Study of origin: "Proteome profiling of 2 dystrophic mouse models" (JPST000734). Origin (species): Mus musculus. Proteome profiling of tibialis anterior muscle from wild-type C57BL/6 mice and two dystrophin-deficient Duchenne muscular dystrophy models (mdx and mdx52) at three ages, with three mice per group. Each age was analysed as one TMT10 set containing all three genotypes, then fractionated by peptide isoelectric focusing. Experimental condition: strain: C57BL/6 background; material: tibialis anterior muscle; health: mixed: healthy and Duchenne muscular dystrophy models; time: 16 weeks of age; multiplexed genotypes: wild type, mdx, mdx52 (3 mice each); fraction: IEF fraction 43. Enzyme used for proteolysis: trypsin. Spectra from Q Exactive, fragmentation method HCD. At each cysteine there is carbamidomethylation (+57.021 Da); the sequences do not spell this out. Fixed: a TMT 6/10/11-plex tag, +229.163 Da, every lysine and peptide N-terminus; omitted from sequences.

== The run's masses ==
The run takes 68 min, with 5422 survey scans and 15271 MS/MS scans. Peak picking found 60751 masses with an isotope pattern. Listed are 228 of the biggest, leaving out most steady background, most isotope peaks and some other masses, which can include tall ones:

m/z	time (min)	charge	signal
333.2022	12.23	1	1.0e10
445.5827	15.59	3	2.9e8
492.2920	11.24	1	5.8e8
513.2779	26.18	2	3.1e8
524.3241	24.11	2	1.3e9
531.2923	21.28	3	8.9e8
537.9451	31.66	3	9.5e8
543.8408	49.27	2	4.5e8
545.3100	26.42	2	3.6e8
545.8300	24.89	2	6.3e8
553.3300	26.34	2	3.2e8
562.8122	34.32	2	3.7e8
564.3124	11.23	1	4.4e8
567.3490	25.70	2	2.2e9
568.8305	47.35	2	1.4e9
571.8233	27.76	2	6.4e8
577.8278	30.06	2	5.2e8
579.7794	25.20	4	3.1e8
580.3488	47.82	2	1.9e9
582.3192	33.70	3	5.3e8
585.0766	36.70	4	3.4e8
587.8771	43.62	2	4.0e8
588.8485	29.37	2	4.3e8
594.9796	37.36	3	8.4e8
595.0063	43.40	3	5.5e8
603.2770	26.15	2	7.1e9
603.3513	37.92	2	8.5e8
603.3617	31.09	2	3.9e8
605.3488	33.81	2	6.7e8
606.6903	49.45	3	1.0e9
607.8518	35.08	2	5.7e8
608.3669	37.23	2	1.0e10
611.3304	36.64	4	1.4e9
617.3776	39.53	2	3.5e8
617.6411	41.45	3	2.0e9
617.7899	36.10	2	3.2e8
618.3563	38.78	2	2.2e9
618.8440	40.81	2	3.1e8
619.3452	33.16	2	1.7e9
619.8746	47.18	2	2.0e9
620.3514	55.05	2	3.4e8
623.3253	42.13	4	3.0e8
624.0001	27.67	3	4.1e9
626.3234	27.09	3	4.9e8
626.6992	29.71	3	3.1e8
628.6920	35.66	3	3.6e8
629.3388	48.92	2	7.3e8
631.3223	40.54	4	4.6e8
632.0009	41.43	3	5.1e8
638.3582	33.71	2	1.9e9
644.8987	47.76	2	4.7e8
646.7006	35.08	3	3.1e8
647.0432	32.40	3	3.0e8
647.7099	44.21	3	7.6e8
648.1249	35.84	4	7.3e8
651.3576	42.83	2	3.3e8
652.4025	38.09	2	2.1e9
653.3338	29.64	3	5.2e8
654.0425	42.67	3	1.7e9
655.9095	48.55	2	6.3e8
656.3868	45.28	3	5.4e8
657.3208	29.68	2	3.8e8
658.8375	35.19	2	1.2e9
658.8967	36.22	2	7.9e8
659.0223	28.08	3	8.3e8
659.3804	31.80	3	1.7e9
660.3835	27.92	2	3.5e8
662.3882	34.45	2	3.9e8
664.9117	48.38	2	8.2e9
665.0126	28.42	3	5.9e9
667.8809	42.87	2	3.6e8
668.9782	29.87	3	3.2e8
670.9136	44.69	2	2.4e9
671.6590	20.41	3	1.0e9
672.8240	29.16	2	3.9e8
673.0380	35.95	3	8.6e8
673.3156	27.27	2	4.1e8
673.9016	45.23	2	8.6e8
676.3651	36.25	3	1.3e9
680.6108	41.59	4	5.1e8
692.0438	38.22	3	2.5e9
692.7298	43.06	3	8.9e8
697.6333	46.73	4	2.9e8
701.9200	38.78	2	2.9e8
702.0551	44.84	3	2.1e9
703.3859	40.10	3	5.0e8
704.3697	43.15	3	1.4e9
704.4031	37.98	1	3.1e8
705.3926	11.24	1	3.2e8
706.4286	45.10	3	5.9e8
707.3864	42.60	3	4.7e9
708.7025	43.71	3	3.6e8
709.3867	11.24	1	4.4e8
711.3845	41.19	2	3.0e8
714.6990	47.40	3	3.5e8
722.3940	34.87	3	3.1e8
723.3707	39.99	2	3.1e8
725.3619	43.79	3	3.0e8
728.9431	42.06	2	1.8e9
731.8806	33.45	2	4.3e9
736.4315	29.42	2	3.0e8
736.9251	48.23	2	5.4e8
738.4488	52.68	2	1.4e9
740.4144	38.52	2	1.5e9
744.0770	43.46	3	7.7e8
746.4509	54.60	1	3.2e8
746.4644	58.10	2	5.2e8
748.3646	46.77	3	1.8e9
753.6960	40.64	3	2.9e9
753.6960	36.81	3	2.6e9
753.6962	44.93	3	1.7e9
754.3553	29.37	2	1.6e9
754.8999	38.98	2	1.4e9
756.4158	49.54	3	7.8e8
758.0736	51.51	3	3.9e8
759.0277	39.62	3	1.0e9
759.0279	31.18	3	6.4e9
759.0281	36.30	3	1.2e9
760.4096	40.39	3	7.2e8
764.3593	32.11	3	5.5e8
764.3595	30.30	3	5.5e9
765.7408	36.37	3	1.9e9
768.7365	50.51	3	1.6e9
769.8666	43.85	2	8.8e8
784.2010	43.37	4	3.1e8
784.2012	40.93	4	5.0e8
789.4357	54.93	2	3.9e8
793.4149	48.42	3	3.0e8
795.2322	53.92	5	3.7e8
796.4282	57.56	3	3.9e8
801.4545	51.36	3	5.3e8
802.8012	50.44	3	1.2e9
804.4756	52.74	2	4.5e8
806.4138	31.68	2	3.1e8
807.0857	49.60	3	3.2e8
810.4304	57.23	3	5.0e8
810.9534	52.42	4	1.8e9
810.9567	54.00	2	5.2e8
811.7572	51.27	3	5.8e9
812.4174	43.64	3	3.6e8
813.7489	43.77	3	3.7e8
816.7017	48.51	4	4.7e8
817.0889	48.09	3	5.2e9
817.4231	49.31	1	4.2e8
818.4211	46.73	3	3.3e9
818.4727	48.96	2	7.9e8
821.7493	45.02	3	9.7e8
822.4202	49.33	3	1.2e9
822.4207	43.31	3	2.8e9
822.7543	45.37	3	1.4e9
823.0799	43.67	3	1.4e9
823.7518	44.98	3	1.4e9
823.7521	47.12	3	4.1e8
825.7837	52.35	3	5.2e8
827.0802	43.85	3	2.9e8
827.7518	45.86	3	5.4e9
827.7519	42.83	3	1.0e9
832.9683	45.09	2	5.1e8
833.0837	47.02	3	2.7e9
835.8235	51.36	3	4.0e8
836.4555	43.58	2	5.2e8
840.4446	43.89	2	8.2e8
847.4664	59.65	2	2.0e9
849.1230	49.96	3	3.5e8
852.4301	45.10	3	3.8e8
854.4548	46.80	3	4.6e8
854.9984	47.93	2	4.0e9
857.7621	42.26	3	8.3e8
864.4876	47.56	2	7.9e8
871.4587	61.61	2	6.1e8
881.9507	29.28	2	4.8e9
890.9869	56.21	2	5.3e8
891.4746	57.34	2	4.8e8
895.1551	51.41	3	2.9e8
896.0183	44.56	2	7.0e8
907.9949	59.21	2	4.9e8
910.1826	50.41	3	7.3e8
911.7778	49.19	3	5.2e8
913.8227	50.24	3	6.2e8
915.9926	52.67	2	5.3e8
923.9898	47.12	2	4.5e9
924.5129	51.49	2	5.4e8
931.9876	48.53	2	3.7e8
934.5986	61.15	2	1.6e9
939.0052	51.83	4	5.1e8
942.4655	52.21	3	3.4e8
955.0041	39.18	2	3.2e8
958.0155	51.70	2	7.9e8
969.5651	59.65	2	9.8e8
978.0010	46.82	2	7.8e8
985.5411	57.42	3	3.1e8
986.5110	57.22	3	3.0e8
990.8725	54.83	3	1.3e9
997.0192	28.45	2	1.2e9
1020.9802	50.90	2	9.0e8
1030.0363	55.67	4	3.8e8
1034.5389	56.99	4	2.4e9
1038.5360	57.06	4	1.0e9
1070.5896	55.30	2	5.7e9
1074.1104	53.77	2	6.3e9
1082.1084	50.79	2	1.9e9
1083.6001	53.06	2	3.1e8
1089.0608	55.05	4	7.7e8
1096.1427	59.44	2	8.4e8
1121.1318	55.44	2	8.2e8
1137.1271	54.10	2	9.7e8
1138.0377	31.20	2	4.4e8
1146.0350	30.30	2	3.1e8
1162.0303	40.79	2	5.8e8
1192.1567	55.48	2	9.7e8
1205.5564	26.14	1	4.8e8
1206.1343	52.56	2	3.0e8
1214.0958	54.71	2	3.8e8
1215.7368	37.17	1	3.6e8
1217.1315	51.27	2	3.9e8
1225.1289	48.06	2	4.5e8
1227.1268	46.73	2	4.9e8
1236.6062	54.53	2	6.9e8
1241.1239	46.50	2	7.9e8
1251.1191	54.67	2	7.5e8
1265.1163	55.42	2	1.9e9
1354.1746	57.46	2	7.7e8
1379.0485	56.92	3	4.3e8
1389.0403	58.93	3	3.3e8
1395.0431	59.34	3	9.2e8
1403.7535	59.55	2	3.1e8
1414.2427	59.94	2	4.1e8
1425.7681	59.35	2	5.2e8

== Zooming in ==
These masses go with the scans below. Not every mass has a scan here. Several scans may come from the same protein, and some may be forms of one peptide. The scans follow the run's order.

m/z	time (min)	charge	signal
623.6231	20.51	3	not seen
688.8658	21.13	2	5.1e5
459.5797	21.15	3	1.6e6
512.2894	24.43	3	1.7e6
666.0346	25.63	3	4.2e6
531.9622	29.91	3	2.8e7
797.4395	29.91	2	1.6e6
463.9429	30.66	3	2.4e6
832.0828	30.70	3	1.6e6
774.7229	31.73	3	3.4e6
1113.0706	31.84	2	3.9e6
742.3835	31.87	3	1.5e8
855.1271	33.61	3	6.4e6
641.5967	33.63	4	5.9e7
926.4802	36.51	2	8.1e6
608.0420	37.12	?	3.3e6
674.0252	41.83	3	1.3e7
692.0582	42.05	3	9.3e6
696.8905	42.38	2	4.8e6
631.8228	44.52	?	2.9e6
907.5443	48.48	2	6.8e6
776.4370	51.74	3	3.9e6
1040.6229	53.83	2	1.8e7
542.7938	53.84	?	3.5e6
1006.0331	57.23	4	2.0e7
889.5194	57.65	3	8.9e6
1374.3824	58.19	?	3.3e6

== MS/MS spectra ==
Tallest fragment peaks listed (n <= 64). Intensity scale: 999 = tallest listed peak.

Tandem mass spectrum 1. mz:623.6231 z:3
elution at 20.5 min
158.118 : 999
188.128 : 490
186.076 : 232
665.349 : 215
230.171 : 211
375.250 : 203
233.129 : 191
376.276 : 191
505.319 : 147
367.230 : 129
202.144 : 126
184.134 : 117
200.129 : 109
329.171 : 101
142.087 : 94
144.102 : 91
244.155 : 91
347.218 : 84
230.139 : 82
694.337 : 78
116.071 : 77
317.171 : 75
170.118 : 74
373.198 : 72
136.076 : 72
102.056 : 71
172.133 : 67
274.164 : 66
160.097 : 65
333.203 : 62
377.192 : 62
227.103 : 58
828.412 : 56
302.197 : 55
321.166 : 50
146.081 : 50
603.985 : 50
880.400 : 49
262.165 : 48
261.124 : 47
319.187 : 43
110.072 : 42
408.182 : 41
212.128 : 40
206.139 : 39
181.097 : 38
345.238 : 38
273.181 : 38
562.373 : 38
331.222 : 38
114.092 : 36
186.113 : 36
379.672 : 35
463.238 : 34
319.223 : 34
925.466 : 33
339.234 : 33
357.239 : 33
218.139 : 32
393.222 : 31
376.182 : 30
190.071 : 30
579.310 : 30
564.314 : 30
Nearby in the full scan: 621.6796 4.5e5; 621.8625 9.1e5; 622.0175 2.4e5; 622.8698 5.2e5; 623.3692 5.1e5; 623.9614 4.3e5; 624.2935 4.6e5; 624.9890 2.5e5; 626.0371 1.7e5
Fragment matches: 665.349 = y3; 230.171 = whole tag; 376.276 = y1; 505.319 = y2; 367.230 = b1; 244.155 = y2-H2O++; 694.337 = b4-CH4SO; 136.076 = imm Y; 102.056 = imm E; 828.412 = y4; 880.400 = b6-CH4SO; 110.072 = imm H; 408.182 = b5++; 379.672 = b4++; 463.238 = y5++; 925.466 = y5; 339.234 = a1; 579.310 = b3-CH4SO
Peptide: HM[Oxidation]EDGEPYCEK (prob. 0.99)
Source protein: LIM domain-binding protein 3 (Ldb3, Q9JKS4)

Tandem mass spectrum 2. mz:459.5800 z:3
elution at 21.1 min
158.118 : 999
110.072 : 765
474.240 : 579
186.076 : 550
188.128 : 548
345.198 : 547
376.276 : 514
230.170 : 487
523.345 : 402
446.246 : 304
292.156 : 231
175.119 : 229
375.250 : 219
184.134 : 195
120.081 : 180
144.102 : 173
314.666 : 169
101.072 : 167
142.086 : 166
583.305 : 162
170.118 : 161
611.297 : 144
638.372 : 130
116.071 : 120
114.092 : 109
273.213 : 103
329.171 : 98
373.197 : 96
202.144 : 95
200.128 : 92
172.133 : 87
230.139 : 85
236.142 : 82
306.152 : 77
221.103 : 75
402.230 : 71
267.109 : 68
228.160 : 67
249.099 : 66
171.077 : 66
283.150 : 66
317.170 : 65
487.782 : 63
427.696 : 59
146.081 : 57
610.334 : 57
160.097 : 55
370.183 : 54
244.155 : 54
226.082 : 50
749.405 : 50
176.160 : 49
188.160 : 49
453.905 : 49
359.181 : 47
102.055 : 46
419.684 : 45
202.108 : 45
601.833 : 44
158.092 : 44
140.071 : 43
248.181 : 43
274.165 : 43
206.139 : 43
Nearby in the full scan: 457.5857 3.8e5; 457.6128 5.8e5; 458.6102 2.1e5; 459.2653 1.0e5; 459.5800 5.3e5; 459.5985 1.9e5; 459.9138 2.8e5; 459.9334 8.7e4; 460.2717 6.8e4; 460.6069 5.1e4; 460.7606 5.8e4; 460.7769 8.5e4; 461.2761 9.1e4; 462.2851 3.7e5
Fragment matches: 110.072 = imm H; 474.240 = b2; 345.198 = b1; 376.276 = y1; 230.170 = whole tag; 523.345 = y2; 446.246 = a2; 120.081 = imm F; 101.072 = imm Q; 583.305 = a3; 611.297 = b3; 638.372 = y3; 306.152 = b3++; 427.696 = b5++; 370.183 = b4++; 749.405 = y4-NH3; 453.905 = precursor-NH3+++; 102.055 = imm E
Peptide: DEHQDFK (prob. 0.99)
Source protein: Small ribosomal subunit protein mS33 (Mrps33, Q9D2R8)

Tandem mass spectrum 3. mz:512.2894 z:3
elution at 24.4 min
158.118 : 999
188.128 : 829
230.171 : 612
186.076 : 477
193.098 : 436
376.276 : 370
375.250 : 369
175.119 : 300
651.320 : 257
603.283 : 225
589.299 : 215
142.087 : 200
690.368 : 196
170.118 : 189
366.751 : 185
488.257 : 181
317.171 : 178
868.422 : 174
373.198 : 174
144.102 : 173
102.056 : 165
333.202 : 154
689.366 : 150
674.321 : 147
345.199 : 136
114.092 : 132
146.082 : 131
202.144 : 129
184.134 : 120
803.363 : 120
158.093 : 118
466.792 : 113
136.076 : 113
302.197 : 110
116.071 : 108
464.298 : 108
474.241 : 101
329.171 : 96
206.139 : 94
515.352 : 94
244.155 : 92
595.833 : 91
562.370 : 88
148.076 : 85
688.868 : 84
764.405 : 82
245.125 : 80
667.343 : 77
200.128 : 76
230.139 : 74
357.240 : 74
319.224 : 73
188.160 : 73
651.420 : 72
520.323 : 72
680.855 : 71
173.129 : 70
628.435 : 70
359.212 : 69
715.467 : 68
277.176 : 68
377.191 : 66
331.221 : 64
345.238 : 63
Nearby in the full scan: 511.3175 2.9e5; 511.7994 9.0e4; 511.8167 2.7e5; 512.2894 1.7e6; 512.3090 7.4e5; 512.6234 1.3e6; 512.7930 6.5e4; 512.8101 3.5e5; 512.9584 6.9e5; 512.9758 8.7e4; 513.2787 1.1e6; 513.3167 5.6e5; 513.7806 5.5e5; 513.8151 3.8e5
Fragment matches: 230.171 = whole tag; 376.276 = y1; 603.283 = b3; 366.751 = y4++; 102.056 = imm E; 674.321 = b4; 345.199 = b1; 803.363 = b5; 466.792 = y6++; 474.241 = b2; 515.352 = y2-NH3; 595.833 = y8++; 628.435 = y3-NH3; 715.467 = y4-NH3
Peptide: DEEAESLRK (prob. 0.99)
Source protein: Protein phosphatase 1 regulatory subunit 12B (Ppp1r12b, Q8BG95)

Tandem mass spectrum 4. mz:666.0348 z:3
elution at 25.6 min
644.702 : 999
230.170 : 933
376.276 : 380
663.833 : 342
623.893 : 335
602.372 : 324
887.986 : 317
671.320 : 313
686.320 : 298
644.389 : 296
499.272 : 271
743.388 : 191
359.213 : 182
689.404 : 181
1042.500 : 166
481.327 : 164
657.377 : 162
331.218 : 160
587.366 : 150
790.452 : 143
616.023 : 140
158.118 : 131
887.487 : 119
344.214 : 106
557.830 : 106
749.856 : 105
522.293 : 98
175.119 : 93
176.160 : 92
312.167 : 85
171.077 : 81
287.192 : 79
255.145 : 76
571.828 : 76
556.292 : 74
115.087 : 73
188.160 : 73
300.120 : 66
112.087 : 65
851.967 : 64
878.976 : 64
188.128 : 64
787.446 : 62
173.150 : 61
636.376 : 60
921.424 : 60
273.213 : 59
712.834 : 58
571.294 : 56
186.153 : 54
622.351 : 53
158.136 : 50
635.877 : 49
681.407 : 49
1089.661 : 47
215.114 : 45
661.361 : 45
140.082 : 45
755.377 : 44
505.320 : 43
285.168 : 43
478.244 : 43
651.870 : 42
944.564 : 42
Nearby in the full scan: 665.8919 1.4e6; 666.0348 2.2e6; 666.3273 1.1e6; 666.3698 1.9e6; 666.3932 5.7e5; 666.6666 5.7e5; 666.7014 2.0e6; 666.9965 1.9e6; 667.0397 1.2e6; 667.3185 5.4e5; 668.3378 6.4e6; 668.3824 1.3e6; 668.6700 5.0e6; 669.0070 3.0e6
Fragment matches: 644.702 = precursor-CH4SO+++; 230.170 = whole tag; 376.276 = y1; 623.893 = y7++; 602.372 = y3; 686.320 = b4-CH4SO; 359.213 = b1; 689.404 = y4; 331.218 = a1; 790.452 = y5; 571.294 = b3-CH4SO; 681.407 = y8++; 505.320 = y2
Peptide: EM[Oxidation]EDKVTSPEK (prob. 0.99)
Source protein: cAMP-regulated phosphoprotein 19 (Arpp19, P56212)

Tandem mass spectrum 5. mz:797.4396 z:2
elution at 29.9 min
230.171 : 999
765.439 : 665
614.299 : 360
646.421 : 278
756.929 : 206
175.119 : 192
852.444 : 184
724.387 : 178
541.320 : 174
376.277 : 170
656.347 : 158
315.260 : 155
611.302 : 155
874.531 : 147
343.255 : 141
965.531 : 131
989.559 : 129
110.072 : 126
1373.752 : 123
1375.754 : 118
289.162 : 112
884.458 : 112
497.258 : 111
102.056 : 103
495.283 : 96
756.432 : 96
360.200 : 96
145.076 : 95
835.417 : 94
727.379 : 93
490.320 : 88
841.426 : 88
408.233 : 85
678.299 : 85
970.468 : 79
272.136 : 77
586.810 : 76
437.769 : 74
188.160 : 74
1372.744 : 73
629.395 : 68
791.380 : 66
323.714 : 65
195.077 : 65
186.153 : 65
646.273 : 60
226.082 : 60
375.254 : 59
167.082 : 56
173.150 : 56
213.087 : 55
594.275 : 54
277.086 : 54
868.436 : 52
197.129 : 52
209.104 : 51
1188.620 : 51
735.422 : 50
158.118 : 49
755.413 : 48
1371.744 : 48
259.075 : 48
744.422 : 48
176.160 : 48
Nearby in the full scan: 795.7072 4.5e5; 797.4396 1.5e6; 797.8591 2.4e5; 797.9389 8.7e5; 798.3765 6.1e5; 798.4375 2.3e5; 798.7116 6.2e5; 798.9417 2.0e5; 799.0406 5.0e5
Fragment matches: 230.171 = whole tag; 765.439 = precursor-CH4SO++; 646.421 = y3; 541.320 = b3-CH4SO; 376.277 = y1; 656.347 = b4-CH4SO; 315.260 = a1; 874.531 = y5; 343.255 = b1; 989.559 = y6; 884.458 = b6-CH4SO; 495.283 = y6++; 490.320 = y2; 437.769 = y5++; 629.395 = y3-NH3; 744.422 = y4-NH3
Peptide: LM[Oxidation]DDLDRNK (prob. 0.99)
Source protein: Protein S100-A6 (S100a6, P14069)

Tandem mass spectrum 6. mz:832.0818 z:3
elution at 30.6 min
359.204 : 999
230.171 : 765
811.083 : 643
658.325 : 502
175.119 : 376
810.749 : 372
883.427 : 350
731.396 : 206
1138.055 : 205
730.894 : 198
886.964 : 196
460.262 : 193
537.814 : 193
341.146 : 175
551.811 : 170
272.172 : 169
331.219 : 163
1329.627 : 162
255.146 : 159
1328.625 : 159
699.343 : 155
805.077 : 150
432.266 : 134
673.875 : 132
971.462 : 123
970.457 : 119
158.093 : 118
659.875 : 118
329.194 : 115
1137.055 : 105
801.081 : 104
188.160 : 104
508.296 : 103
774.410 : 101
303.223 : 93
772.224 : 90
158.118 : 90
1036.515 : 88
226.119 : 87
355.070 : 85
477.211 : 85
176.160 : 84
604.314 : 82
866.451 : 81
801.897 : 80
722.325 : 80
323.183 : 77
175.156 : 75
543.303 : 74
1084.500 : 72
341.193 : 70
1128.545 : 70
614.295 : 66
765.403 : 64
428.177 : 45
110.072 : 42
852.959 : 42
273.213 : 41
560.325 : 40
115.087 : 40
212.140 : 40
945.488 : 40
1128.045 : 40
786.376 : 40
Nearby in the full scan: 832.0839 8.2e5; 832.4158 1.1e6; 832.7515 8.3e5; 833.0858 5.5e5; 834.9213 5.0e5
Fragment matches: 359.204 = y3; 230.171 = whole tag; 811.083 = precursor-CH4SO+++ isotope; 658.325 = b4-CH4SO; 175.119 = y1; 810.749 = precursor-CH4SO+++; 883.427 = y8; 886.964 = y14++; 460.262 = b2; 341.146 = PQD internal; 272.172 = y2; 331.219 = b1; 1329.627 = y12 isotope; 255.146 = y2-NH3; 1328.625 = y12; 699.343 = y6; 432.266 = a2; 971.462 = y9 isotope; 970.457 = y9; 158.093 = y1-NH3; 303.223 = a1; 722.325 = b4; 1084.500 = y10; 341.193 = y3-H2O; 428.177 = SPQD internal; 560.325 = DKS internal; 786.376 = y7
Peptide: TEM[Oxidation]DKSPFNSPSPQDSPR (prob. 0.99)
Source protein: Isoform 2 of Nuclear factor 1 C-type (Nfic, P70255-2) (or a close relative)

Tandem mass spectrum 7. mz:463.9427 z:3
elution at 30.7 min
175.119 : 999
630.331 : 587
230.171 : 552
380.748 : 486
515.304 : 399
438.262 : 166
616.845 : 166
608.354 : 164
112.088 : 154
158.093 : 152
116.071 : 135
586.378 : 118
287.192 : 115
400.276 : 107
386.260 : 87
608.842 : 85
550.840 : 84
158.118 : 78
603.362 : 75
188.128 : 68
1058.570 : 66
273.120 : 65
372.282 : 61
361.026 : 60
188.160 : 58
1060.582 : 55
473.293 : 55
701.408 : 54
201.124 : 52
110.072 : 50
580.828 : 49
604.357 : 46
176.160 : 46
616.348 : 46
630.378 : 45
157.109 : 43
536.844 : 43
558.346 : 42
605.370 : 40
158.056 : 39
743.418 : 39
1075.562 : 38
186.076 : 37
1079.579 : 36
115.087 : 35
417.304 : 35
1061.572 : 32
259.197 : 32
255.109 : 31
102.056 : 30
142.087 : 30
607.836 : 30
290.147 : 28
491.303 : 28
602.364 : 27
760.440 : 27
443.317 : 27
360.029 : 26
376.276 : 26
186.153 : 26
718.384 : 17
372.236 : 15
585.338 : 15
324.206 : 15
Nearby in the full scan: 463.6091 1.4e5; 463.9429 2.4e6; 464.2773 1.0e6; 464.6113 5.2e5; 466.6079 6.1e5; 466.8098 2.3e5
Fragment matches: 175.119 = y1; 630.331 = b4; 230.171 = whole tag; 380.748 = y4++; 515.304 = b3; 438.262 = y5++; 608.354 = b7++; 112.088 = imm R-NH3; 158.093 = y1-NH3; 586.378 = DIK internal; 287.192 = b1; 400.276 = b2; 550.840 = b6++; 273.120 = y2-NH3; 372.282 = a2; 473.293 = KD internal; 701.408 = DDIK internal; 630.378 = y3-NH3; 157.109 = y1-H2O; 743.418 = b5; 259.197 = a1; 290.147 = y2; 372.236 = y4-NH3++; 324.206 = y3++
Peptide: GLDDIKDR (prob. 0.99)
Source protein: Cofilin-2 (Cfl2, P45591)

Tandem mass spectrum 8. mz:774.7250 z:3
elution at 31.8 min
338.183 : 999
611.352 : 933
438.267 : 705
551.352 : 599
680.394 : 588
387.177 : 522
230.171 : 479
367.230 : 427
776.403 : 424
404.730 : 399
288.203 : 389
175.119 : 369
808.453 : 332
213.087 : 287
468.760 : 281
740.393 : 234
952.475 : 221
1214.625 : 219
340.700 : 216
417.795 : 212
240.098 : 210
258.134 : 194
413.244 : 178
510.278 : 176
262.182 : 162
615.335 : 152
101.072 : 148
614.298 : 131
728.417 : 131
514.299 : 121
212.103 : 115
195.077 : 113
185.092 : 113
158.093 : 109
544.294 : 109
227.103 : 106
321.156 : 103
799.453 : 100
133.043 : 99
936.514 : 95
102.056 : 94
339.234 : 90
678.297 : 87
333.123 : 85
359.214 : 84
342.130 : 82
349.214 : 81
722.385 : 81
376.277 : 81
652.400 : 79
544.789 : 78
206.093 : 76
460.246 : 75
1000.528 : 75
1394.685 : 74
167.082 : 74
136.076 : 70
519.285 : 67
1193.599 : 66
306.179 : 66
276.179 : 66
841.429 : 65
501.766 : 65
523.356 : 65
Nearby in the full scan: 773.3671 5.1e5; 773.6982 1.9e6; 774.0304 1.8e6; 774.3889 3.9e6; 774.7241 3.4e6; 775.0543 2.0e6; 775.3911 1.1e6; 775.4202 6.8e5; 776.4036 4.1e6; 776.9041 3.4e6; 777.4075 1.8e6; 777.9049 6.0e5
Fragment matches: 611.352 = y5; 438.267 = b2; 551.352 = b3; 680.394 = b4; 230.171 = whole tag; 367.230 = b1; 404.730 = b5++; 288.203 = y2; 175.119 = y1; 808.453 = b5; 213.087 = PD internal; 468.760 = b6++; 740.393 = y6; 952.475 = y8; 340.700 = b4++; 510.278 = b7-H2O++; 101.072 = imm Q; 514.299 = y4; 185.092 = PD-CO internal; 158.093 = y1-NH3; 227.103 = EP internal; 133.043 = imm C(cam); 936.514 = b6; 102.056 = imm E; 339.234 = a1; 333.123 = TCA internal; 342.130 = PDE internal; 722.385 = y6-H2O; 652.400 = a4; 460.246 = b6-NH3++; 519.285 = b7++; 306.179 = y5++; 276.179 = b3++; 523.356 = a3
Peptide: HALEQQTCATPDEPPELR at M+1 (prob. 0.90)
Source protein: Pericentrin (Pcnt, P48725)

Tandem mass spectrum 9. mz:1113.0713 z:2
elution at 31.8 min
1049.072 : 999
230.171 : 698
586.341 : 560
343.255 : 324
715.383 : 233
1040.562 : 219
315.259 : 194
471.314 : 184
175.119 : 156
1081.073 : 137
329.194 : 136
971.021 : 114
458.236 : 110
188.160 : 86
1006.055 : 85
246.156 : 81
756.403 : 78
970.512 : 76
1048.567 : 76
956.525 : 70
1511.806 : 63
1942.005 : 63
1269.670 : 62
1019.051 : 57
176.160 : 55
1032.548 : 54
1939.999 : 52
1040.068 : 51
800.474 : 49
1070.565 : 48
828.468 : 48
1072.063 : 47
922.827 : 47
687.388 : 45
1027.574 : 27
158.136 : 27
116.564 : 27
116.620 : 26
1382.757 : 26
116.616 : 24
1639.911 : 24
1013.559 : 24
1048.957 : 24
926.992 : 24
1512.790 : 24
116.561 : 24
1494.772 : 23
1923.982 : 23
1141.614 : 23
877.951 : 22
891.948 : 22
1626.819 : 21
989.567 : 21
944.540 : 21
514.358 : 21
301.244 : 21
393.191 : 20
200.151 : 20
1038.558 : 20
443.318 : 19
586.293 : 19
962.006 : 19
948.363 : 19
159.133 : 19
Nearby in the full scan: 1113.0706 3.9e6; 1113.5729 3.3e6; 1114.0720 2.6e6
Fragment matches: 230.171 = whole tag; 586.341 = b3; 343.255 = b1; 715.383 = b4; 315.259 = a1; 471.314 = b2; 175.119 = y1; 1081.073 = precursor-CH4SO++; 329.194 = y3-CH4SO; 458.236 = y4-CH4SO; 246.156 = y2; 956.525 = b6; 800.474 = a5; 1070.565 = b7; 828.468 = b5; 687.388 = a4; 1639.911 = b10-CH4SO; 944.540 = y6-CH4SO; 393.191 = y3; 443.318 = a2
Peptide: LQDEIQNM[Oxidation]KEEM[Oxidation]AR (prob. 0.99)
Source protein: Vimentin (Vim, P20152)

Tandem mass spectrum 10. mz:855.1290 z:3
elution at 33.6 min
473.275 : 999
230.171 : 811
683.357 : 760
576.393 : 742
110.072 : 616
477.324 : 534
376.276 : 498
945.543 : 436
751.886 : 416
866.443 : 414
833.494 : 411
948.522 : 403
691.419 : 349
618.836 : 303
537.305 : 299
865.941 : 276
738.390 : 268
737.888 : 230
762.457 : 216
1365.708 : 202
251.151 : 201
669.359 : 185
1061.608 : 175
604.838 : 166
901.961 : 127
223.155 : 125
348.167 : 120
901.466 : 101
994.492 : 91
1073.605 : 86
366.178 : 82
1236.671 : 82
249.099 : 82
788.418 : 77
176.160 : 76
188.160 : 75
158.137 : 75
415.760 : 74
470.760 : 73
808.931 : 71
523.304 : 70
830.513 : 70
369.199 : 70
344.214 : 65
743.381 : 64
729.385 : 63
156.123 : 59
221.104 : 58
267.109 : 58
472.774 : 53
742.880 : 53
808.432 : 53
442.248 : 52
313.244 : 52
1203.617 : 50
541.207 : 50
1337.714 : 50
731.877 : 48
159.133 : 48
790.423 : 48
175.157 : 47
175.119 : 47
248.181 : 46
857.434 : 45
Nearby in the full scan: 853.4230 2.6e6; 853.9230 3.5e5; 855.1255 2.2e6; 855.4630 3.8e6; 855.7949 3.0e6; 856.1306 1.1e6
Fragment matches: 473.275 = b4++; 230.171 = whole tag; 683.357 = b7++; 576.393 = y3; 110.072 = imm H; 477.324 = y2; 376.276 = y1; 945.543 = b4; 751.886 = b8++; 866.443 = b10++ isotope; 833.494 = y6; 948.522 = y7; 691.419 = y4; 618.836 = b6++; 537.305 = b5++; 865.941 = b10++; 762.457 = y5; 1365.708 = b7; 251.151 = HL internal; 1061.608 = y8; 901.961 = b11++ isotope; 223.155 = HL-CO internal; 901.466 = b11++; 994.492 = b13++; 1073.605 = b5; 366.178 = HLD internal; 1236.671 = b6; 249.099 = EH-H2O internal; 415.760 = b3++; 808.931 = b9++ isotope; 830.513 = b3; 344.214 = b1; 743.381 = b8-NH3++; 267.109 = EH internal; 742.880 = b8-H2O++; 808.432 = b9++; 1337.714 = a7; 857.434 = b10-NH3++
Peptide: NKEDQYEHLDAADVTK (prob. 0.99)
Source protein: Heat shock 70 kDa protein 4 (Hspa4, Q61316)

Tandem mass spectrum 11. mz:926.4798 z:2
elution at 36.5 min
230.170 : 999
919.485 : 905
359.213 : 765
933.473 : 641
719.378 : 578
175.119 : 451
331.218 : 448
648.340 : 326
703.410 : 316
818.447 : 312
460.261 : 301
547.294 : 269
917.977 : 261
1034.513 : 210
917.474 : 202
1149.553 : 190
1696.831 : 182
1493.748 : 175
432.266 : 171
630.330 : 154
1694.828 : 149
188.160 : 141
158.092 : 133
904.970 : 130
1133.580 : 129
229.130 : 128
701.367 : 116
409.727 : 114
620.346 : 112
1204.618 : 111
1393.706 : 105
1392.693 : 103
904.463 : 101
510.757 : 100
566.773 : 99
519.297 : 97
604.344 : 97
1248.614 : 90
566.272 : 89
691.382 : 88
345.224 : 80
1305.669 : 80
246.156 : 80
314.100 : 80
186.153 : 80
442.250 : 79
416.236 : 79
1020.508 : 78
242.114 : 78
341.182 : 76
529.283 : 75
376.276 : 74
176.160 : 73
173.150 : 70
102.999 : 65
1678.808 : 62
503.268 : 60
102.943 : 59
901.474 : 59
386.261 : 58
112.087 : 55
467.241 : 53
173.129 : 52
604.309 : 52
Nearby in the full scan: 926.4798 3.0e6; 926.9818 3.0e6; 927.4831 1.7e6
Fragment matches: 230.170 = whole tag; 359.213 = b1; 175.119 = y1; 331.218 = y2; 648.340 = y5; 917.977 = precursor-NH3++; 917.474 = precursor-H2O++; 1493.748 = y14; 432.266 = y3; 630.330 = y5-H2O; 158.092 = y1-NH3; 1133.580 = y10-H2O; 701.367 = b5; 1204.618 = b10; 1248.614 = y11; 416.236 = b2; 341.182 = PATA internal; 112.087 = imm R-NH3; 604.309 = b4
Peptide: EGTSPPATAYDTTRR (prob. 0.95)
Source protein: Collagen alpha-1(XII) chain (Col12a1, Q60847)

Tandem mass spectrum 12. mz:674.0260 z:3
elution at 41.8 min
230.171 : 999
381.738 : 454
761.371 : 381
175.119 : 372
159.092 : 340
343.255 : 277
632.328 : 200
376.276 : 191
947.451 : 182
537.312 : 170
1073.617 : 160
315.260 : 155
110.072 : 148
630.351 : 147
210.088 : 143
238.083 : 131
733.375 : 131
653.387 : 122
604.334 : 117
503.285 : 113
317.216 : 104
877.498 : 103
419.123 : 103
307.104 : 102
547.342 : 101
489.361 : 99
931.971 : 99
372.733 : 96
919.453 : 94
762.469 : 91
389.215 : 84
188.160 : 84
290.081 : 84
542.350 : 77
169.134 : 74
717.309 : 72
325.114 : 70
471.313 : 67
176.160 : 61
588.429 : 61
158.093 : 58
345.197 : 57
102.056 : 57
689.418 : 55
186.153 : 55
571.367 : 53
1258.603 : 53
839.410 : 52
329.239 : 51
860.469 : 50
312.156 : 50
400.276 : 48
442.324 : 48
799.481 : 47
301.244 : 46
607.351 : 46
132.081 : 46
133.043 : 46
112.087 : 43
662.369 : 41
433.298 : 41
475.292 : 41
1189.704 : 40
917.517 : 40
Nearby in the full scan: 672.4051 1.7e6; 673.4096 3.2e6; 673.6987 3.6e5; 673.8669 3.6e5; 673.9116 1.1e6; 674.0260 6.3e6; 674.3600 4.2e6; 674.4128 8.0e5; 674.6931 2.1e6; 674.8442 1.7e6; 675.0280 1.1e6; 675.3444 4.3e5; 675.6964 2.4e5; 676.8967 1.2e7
Fragment matches: 230.171 = whole tag; 381.738 = y4++; 761.371 = b4; 175.119 = y1; 159.092 = imm W; 343.255 = b1; 632.328 = b3; 947.451 = b5; 537.312 = y7++; 1073.617 = y7; 315.260 = a1; 630.351 = y8++; 733.375 = a4; 604.334 = a3; 503.285 = b2; 317.216 = y3++; 877.498 = y5; 419.123 = CEE internal; 372.733 = y4-H2O++; 919.453 = a5; 762.469 = y4; 290.081 = CE internal; 158.093 = y1-NH3; 102.056 = imm E; 1258.603 = b8; 839.410 = y11++; 860.469 = y5-NH3; 312.156 = PVD internal; 133.043 = imm C(cam); 112.087 = imm R-NH3; 475.292 = a2
Peptide: LCEEWPVDETKR (prob. 0.99)
Source protein: Ubiquinol-cytochrome c reductase complex assembly factor 2 (Uqcc2, Q9CQY6)
Looks chimeric with: LVEIDNGK, charge 2, m/z 673.41; its peaks: 376.276 = y1; 433.298 = y2; 442.324 = b2; 547.342 = y3; 571.367 = b3; 662.369 = y4; 799.481 = b5

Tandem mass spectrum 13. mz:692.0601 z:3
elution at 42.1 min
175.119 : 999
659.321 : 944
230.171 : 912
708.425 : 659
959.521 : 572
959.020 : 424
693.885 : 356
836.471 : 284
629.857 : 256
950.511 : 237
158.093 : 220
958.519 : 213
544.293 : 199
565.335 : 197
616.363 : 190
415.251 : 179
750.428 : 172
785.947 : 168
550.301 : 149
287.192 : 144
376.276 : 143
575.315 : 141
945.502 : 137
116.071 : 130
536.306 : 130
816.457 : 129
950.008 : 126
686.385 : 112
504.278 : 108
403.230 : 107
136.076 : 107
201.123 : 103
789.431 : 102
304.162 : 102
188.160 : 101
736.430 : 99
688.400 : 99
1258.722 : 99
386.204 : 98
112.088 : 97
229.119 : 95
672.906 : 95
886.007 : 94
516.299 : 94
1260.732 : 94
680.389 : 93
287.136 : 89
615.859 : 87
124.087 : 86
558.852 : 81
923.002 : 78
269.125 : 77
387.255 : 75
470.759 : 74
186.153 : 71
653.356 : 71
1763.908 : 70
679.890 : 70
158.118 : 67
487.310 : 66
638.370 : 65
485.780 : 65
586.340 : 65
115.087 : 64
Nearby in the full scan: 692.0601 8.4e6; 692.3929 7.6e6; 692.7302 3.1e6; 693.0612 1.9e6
Fragment matches: 175.119 = y1; 659.321 = b4; 230.171 = whole tag; 708.425 = y10++; 693.885 = b8++; 836.471 = b11++; 629.857 = b7++; 158.093 = y1-NH3; 544.293 = b3; 565.335 = b6++; 415.251 = b2; 750.428 = b9++; 785.947 = b10++; 287.192 = b1; 575.315 = y5; 945.502 = y8; 816.457 = y7; 686.385 = precursor-NH3+++; 504.278 = y4; 403.230 = y3; 201.123 = TV internal; 304.162 = y2; 688.400 = y6; 386.204 = y3-NH3; 112.088 = imm R-NH3; 229.119 = DL internal; 886.007 = b12++; 516.299 = a3; 287.136 = y2-NH3; 387.255 = a2; 487.310 = KE internal
Peptide: GQEDLKEQLATVER (prob. 0.75)

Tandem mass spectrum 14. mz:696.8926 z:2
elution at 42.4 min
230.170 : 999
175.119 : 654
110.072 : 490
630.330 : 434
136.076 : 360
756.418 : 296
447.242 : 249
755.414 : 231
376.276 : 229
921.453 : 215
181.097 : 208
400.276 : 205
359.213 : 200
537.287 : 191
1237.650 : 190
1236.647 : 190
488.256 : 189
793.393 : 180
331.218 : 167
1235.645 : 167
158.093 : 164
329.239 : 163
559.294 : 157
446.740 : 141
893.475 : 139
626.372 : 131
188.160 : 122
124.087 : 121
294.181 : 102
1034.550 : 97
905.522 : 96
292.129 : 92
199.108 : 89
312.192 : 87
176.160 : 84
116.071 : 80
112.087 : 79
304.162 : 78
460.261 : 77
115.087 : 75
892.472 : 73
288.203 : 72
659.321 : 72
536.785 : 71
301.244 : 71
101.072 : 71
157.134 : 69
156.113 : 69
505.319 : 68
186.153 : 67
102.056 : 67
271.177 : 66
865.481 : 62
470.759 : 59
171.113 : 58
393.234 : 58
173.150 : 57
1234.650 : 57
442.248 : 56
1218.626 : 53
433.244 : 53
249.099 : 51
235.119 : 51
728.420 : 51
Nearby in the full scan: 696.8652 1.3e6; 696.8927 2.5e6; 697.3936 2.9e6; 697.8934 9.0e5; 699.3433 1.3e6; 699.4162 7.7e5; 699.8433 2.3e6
Fragment matches: 230.170 = whole tag; 175.119 = y1; 630.330 = b4; 136.076 = imm Y; 921.453 = b6; 359.213 = b1; 488.256 = b2; 793.393 = b5; 331.218 = a1; 158.093 = y1-NH3; 559.294 = b3; 905.522 = y8; 112.087 = imm R-NH3; 460.261 = a2; 288.203 = y2; 101.072 = imm Q; 102.056 = imm E; 271.177 = y2-NH3
Peptide: EEAAYQLALR (prob. 0.99)
Source protein: Kelch-like protein 21 (Klhl21, Q3U410)

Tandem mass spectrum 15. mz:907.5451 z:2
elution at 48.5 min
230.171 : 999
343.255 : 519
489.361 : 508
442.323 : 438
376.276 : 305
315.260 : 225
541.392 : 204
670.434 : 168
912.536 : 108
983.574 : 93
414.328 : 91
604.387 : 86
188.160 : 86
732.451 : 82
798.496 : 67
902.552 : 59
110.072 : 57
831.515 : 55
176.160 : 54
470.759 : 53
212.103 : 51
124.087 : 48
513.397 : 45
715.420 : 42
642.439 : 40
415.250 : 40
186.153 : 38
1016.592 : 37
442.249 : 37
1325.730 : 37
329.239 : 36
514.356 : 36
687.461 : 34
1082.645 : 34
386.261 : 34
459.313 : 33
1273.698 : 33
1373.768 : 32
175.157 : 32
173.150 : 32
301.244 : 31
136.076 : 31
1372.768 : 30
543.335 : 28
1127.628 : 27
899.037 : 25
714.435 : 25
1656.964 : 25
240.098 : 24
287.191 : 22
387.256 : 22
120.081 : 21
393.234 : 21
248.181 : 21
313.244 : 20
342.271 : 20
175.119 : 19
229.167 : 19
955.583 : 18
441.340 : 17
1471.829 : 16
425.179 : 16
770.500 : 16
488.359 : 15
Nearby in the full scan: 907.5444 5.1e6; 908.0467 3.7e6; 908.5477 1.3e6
Fragment matches: 230.171 = whole tag; 343.255 = b1; 489.361 = y2; 442.323 = b2; 376.276 = y1; 315.260 = a1; 541.392 = b3; 670.434 = b4; 912.536 = b6; 983.574 = b7; 414.328 = a2; 604.387 = y3; 732.451 = y4; 798.496 = b5; 902.552 = y6; 831.515 = y5; 513.397 = a3; 715.420 = y4-NH3; 642.439 = a4; 1016.592 = y7; 1325.730 = b10; 1082.645 = b8; 1273.698 = y9; 1373.768 = y10 isotope; 1372.768 = y10; 1127.628 = y8-NH3; 899.037 = precursor-NH3++; 714.435 = y4-H2O; 955.583 = a7; 1471.829 = y11; 770.500 = a5
Peptide: LVVEQNAVQDLK (prob. 0.99)
Source protein: Pericentrin (Pcnt, P48725)

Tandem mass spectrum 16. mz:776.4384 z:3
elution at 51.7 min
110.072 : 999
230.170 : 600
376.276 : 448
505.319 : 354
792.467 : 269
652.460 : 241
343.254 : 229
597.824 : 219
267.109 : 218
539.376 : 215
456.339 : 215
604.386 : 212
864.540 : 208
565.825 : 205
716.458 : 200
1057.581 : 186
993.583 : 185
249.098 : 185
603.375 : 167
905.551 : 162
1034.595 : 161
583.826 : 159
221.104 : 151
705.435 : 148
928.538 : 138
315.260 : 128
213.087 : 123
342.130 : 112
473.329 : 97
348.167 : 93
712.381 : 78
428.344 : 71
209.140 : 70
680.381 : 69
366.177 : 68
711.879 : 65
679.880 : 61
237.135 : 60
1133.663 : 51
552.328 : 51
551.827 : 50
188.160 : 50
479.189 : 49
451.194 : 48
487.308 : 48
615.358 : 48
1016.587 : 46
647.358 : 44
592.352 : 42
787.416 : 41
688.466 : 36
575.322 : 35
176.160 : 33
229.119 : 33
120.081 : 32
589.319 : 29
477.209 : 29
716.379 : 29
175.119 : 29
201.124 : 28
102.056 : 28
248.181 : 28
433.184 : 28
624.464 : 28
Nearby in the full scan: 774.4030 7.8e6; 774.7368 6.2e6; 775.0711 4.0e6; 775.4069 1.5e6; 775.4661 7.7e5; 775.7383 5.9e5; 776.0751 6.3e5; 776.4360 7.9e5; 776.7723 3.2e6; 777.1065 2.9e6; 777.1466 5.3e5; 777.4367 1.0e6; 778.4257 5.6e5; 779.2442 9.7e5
Fragment matches: 110.072 = imm H; 230.170 = whole tag; 376.276 = y1; 505.319 = y2; 792.467 = y5; 652.460 = b4-CH4SO; 343.254 = b1; 597.824 = b8++; 267.109 = EH internal; 539.376 = b3-CH4SO; 456.339 = b2; 604.386 = y3; 864.540 = b6-CH4SO; 716.458 = b4; 1057.581 = b7; 993.583 = b7-CH4SO; 249.098 = EH-H2O internal; 603.375 = b3; 905.551 = y6; 1034.595 = y7; 705.435 = y4; 928.538 = b6; 315.260 = a1; 213.087 = PD internal; 342.130 = PDE internal; 348.167 = EHV-H2O internal; 712.381 = b10++ isotope; 428.344 = a2; 209.140 = HV-CO internal; 366.177 = EHV internal; 711.879 = b10++; 237.135 = HV internal; 1133.663 = y8; 479.189 = PDEH internal; 487.308 = y2-H2O; 1016.587 = y7-H2O; 647.358 = b9++; 688.466 = a4; 229.119 = VE internal; 201.124 = LS internal; 102.056 = imm E
Peptide: IIM[Oxidation]LPDEHVELSTVEK (prob. 0.99)
Source protein: Serpin B6 (Serpinb6, Q60854)

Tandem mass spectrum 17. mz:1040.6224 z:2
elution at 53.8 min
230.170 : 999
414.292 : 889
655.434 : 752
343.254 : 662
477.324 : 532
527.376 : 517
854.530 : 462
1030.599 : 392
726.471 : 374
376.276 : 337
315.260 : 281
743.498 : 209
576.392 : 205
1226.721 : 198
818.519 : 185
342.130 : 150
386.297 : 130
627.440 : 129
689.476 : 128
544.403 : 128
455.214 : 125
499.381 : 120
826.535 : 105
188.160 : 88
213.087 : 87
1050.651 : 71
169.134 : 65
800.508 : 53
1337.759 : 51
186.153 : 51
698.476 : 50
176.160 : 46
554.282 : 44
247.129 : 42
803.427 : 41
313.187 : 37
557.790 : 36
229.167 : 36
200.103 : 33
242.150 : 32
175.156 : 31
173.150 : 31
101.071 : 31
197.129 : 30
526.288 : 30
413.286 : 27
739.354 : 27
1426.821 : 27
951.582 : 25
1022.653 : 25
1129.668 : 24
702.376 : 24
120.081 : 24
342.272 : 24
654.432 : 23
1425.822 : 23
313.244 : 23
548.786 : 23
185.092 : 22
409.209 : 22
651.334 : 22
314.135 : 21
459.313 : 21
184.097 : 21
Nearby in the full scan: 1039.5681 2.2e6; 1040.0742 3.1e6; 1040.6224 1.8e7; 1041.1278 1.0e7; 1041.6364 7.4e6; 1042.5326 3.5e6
Fragment matches: 230.170 = whole tag; 414.292 = b2; 655.434 = b4; 343.254 = b1; 477.324 = y2; 527.376 = b3; 854.530 = b6; 1030.599 = y7; 726.471 = b5; 376.276 = y1; 315.260 = a1; 576.392 = y3; 1226.721 = y9; 818.519 = y5; 342.130 = PDE internal; 386.297 = a2; 627.440 = a4; 689.476 = y4; 455.214 = PDEL internal; 499.381 = a3; 826.535 = a6; 213.087 = PD internal; 1050.651 = b8; 169.134 = PV-CO internal; 800.508 = y5-H2O; 1337.759 = y10-NH3; 698.476 = a5; 554.282 = PDELV internal; 313.187 = ALQ internal; 200.103 = QA internal; 242.150 = LQ internal; 101.071 = imm Q; 197.129 = PV internal; 1426.821 = y11 isotope; 951.582 = b7; 1022.653 = a8; 1129.668 = y8; 1425.822 = y11; 185.092 = PD-CO internal; 409.209 = PVPD internal; 651.334 = PVPDEL internal; 459.313 = y2-H2O
Peptide: LALQAQPVPDELVTK (prob. 0.99)
Source protein: Ankyrin-1 (Ank1, Q02357)

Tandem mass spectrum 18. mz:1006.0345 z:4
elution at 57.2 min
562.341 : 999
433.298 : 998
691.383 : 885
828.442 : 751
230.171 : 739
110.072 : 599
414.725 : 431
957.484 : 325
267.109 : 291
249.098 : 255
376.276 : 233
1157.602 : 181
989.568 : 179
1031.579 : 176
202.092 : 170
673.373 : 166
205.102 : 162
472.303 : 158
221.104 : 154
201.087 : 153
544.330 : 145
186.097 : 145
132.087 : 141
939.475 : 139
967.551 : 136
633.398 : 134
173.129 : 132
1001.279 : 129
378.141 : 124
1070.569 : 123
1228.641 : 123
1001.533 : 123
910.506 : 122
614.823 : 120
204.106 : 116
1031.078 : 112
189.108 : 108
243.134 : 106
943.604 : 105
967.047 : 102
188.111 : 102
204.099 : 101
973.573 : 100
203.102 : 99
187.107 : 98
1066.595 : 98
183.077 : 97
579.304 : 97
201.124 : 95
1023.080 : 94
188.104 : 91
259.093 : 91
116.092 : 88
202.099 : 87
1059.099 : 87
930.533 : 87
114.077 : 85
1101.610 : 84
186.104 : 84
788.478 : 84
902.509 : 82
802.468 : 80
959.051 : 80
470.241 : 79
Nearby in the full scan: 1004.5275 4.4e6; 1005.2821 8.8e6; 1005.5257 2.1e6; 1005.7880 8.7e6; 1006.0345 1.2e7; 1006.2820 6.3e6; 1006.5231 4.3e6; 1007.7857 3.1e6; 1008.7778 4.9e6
Fragment matches: none made
Peptide: no reliable match

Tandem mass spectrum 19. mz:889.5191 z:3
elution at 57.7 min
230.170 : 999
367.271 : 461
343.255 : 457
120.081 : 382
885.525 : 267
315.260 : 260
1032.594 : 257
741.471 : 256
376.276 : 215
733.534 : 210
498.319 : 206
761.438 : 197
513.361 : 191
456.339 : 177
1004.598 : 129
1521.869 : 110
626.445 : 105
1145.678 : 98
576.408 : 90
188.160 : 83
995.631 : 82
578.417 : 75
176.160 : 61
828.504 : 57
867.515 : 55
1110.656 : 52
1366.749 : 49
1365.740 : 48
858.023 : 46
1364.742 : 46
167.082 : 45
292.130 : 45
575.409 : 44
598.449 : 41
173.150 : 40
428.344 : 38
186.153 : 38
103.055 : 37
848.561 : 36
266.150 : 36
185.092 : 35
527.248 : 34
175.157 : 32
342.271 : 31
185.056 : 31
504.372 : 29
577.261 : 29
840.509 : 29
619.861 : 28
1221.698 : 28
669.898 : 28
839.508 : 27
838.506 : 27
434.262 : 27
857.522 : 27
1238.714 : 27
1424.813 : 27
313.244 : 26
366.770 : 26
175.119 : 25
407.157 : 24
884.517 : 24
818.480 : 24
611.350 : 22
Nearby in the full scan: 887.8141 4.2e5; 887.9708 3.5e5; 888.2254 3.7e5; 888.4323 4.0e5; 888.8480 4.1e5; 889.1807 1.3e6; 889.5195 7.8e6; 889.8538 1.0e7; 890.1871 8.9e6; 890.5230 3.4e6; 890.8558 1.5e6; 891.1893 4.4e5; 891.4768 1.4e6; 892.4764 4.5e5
Fragment matches: 230.170 = whole tag; 367.271 = y2++; 343.255 = b1; 120.081 = imm F; 885.525 = b7; 315.260 = a1; 1032.594 = b8; 741.471 = b5; 376.276 = y1; 733.534 = y2; 498.319 = y4++; 761.438 = y9++; 513.361 = b3; 456.339 = b2; 1004.598 = a8; 1521.869 = y9; 626.445 = b4; 1145.678 = b9; 995.631 = y4; 828.504 = b6; 867.515 = b7-H2O; 1110.656 = y5; 167.082 = PS-H2O internal; 292.130 = SGF internal; 598.449 = a4; 428.344 = a2; 848.561 = y3; 185.092 = PS internal; 527.248 = PSVQD internal; 619.861 = y6++; 1221.698 = y6-NH3; 1238.714 = y6; 1424.813 = y8; 407.157 = DSGF internal; 611.350 = y6-NH3++
Peptide: IIGLDSGFIPSVQDFDKK (prob. 0.99)
Source protein: Oxysterol-binding protein (Osbpl9, A0A0A6YXH3)

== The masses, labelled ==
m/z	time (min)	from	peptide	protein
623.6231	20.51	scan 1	HM[Oxidation]EDGEPYCEK	Ldb3
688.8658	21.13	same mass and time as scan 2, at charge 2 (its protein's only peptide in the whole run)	DEHQDFK	Mrps33 (rests on one peptide)
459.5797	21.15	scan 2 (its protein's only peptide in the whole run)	DEHQDFK	Mrps33 (rests on one peptide)
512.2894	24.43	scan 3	DEEAESLRK	Ppp1r12b
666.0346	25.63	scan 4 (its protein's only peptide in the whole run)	EM[Oxidation]EDKVTSPEK	Arpp19 (rests on one peptide)
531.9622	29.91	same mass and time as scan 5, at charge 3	LM[Oxidation]DDLDRNK	S100a6
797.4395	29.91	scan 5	LM[Oxidation]DDLDRNK	S100a6
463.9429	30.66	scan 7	GLDDIKDR	Cfl2
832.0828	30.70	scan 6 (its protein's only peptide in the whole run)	TEM[Oxidation]DKSPFNSPSPQDSPR	Nfic (or a close relative) (rests on one peptide)
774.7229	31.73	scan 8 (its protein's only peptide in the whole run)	HALEQQTCATPDEPPELR at M+1	Pcnt (rests on one peptide)
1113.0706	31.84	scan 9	LQDEIQNM[Oxidation]KEEM[Oxidation]AR	Vim
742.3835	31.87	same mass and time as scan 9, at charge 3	LQDEIQNM[Oxidation]KEEM[Oxidation]AR	Vim
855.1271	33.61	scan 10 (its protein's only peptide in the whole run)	NKEDQYEHLDAADVTK	Hspa4 (rests on one peptide)
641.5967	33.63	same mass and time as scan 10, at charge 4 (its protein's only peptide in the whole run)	NKEDQYEHLDAADVTK	Hspa4 (rests on one peptide)
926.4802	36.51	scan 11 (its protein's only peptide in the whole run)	EGTSPPATAYDTTRR	Col12a1 (rests on one peptide)
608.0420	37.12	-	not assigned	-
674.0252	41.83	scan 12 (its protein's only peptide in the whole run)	LCEEWPVDETKR	Uqcc2 (rests on one peptide)
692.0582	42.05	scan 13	GQEDLKEQLATVER (uncertain)	-
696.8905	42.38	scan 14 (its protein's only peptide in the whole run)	EEAAYQLALR	Klhl21 (rests on one peptide)
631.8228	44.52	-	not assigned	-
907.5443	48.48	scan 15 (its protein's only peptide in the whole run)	LVVEQNAVQDLK	Pcnt (rests on one peptide)
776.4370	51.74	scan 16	IIM[Oxidation]LPDEHVELSTVEK	Serpinb6
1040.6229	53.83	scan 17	LALQAQPVPDELVTK	Ank1
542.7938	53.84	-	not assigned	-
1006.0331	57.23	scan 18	not assigned	-
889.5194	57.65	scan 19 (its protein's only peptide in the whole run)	IIGLDSGFIPSVQDFDKK	Osbpl9 (rests on one peptide)
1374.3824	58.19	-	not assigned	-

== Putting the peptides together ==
- Scans 8 and 15: 2 peptides of Pericentrin (Pcnt, P48725). These scans cover residues 1628-1645 and 2240-2251 of its 2898 residues.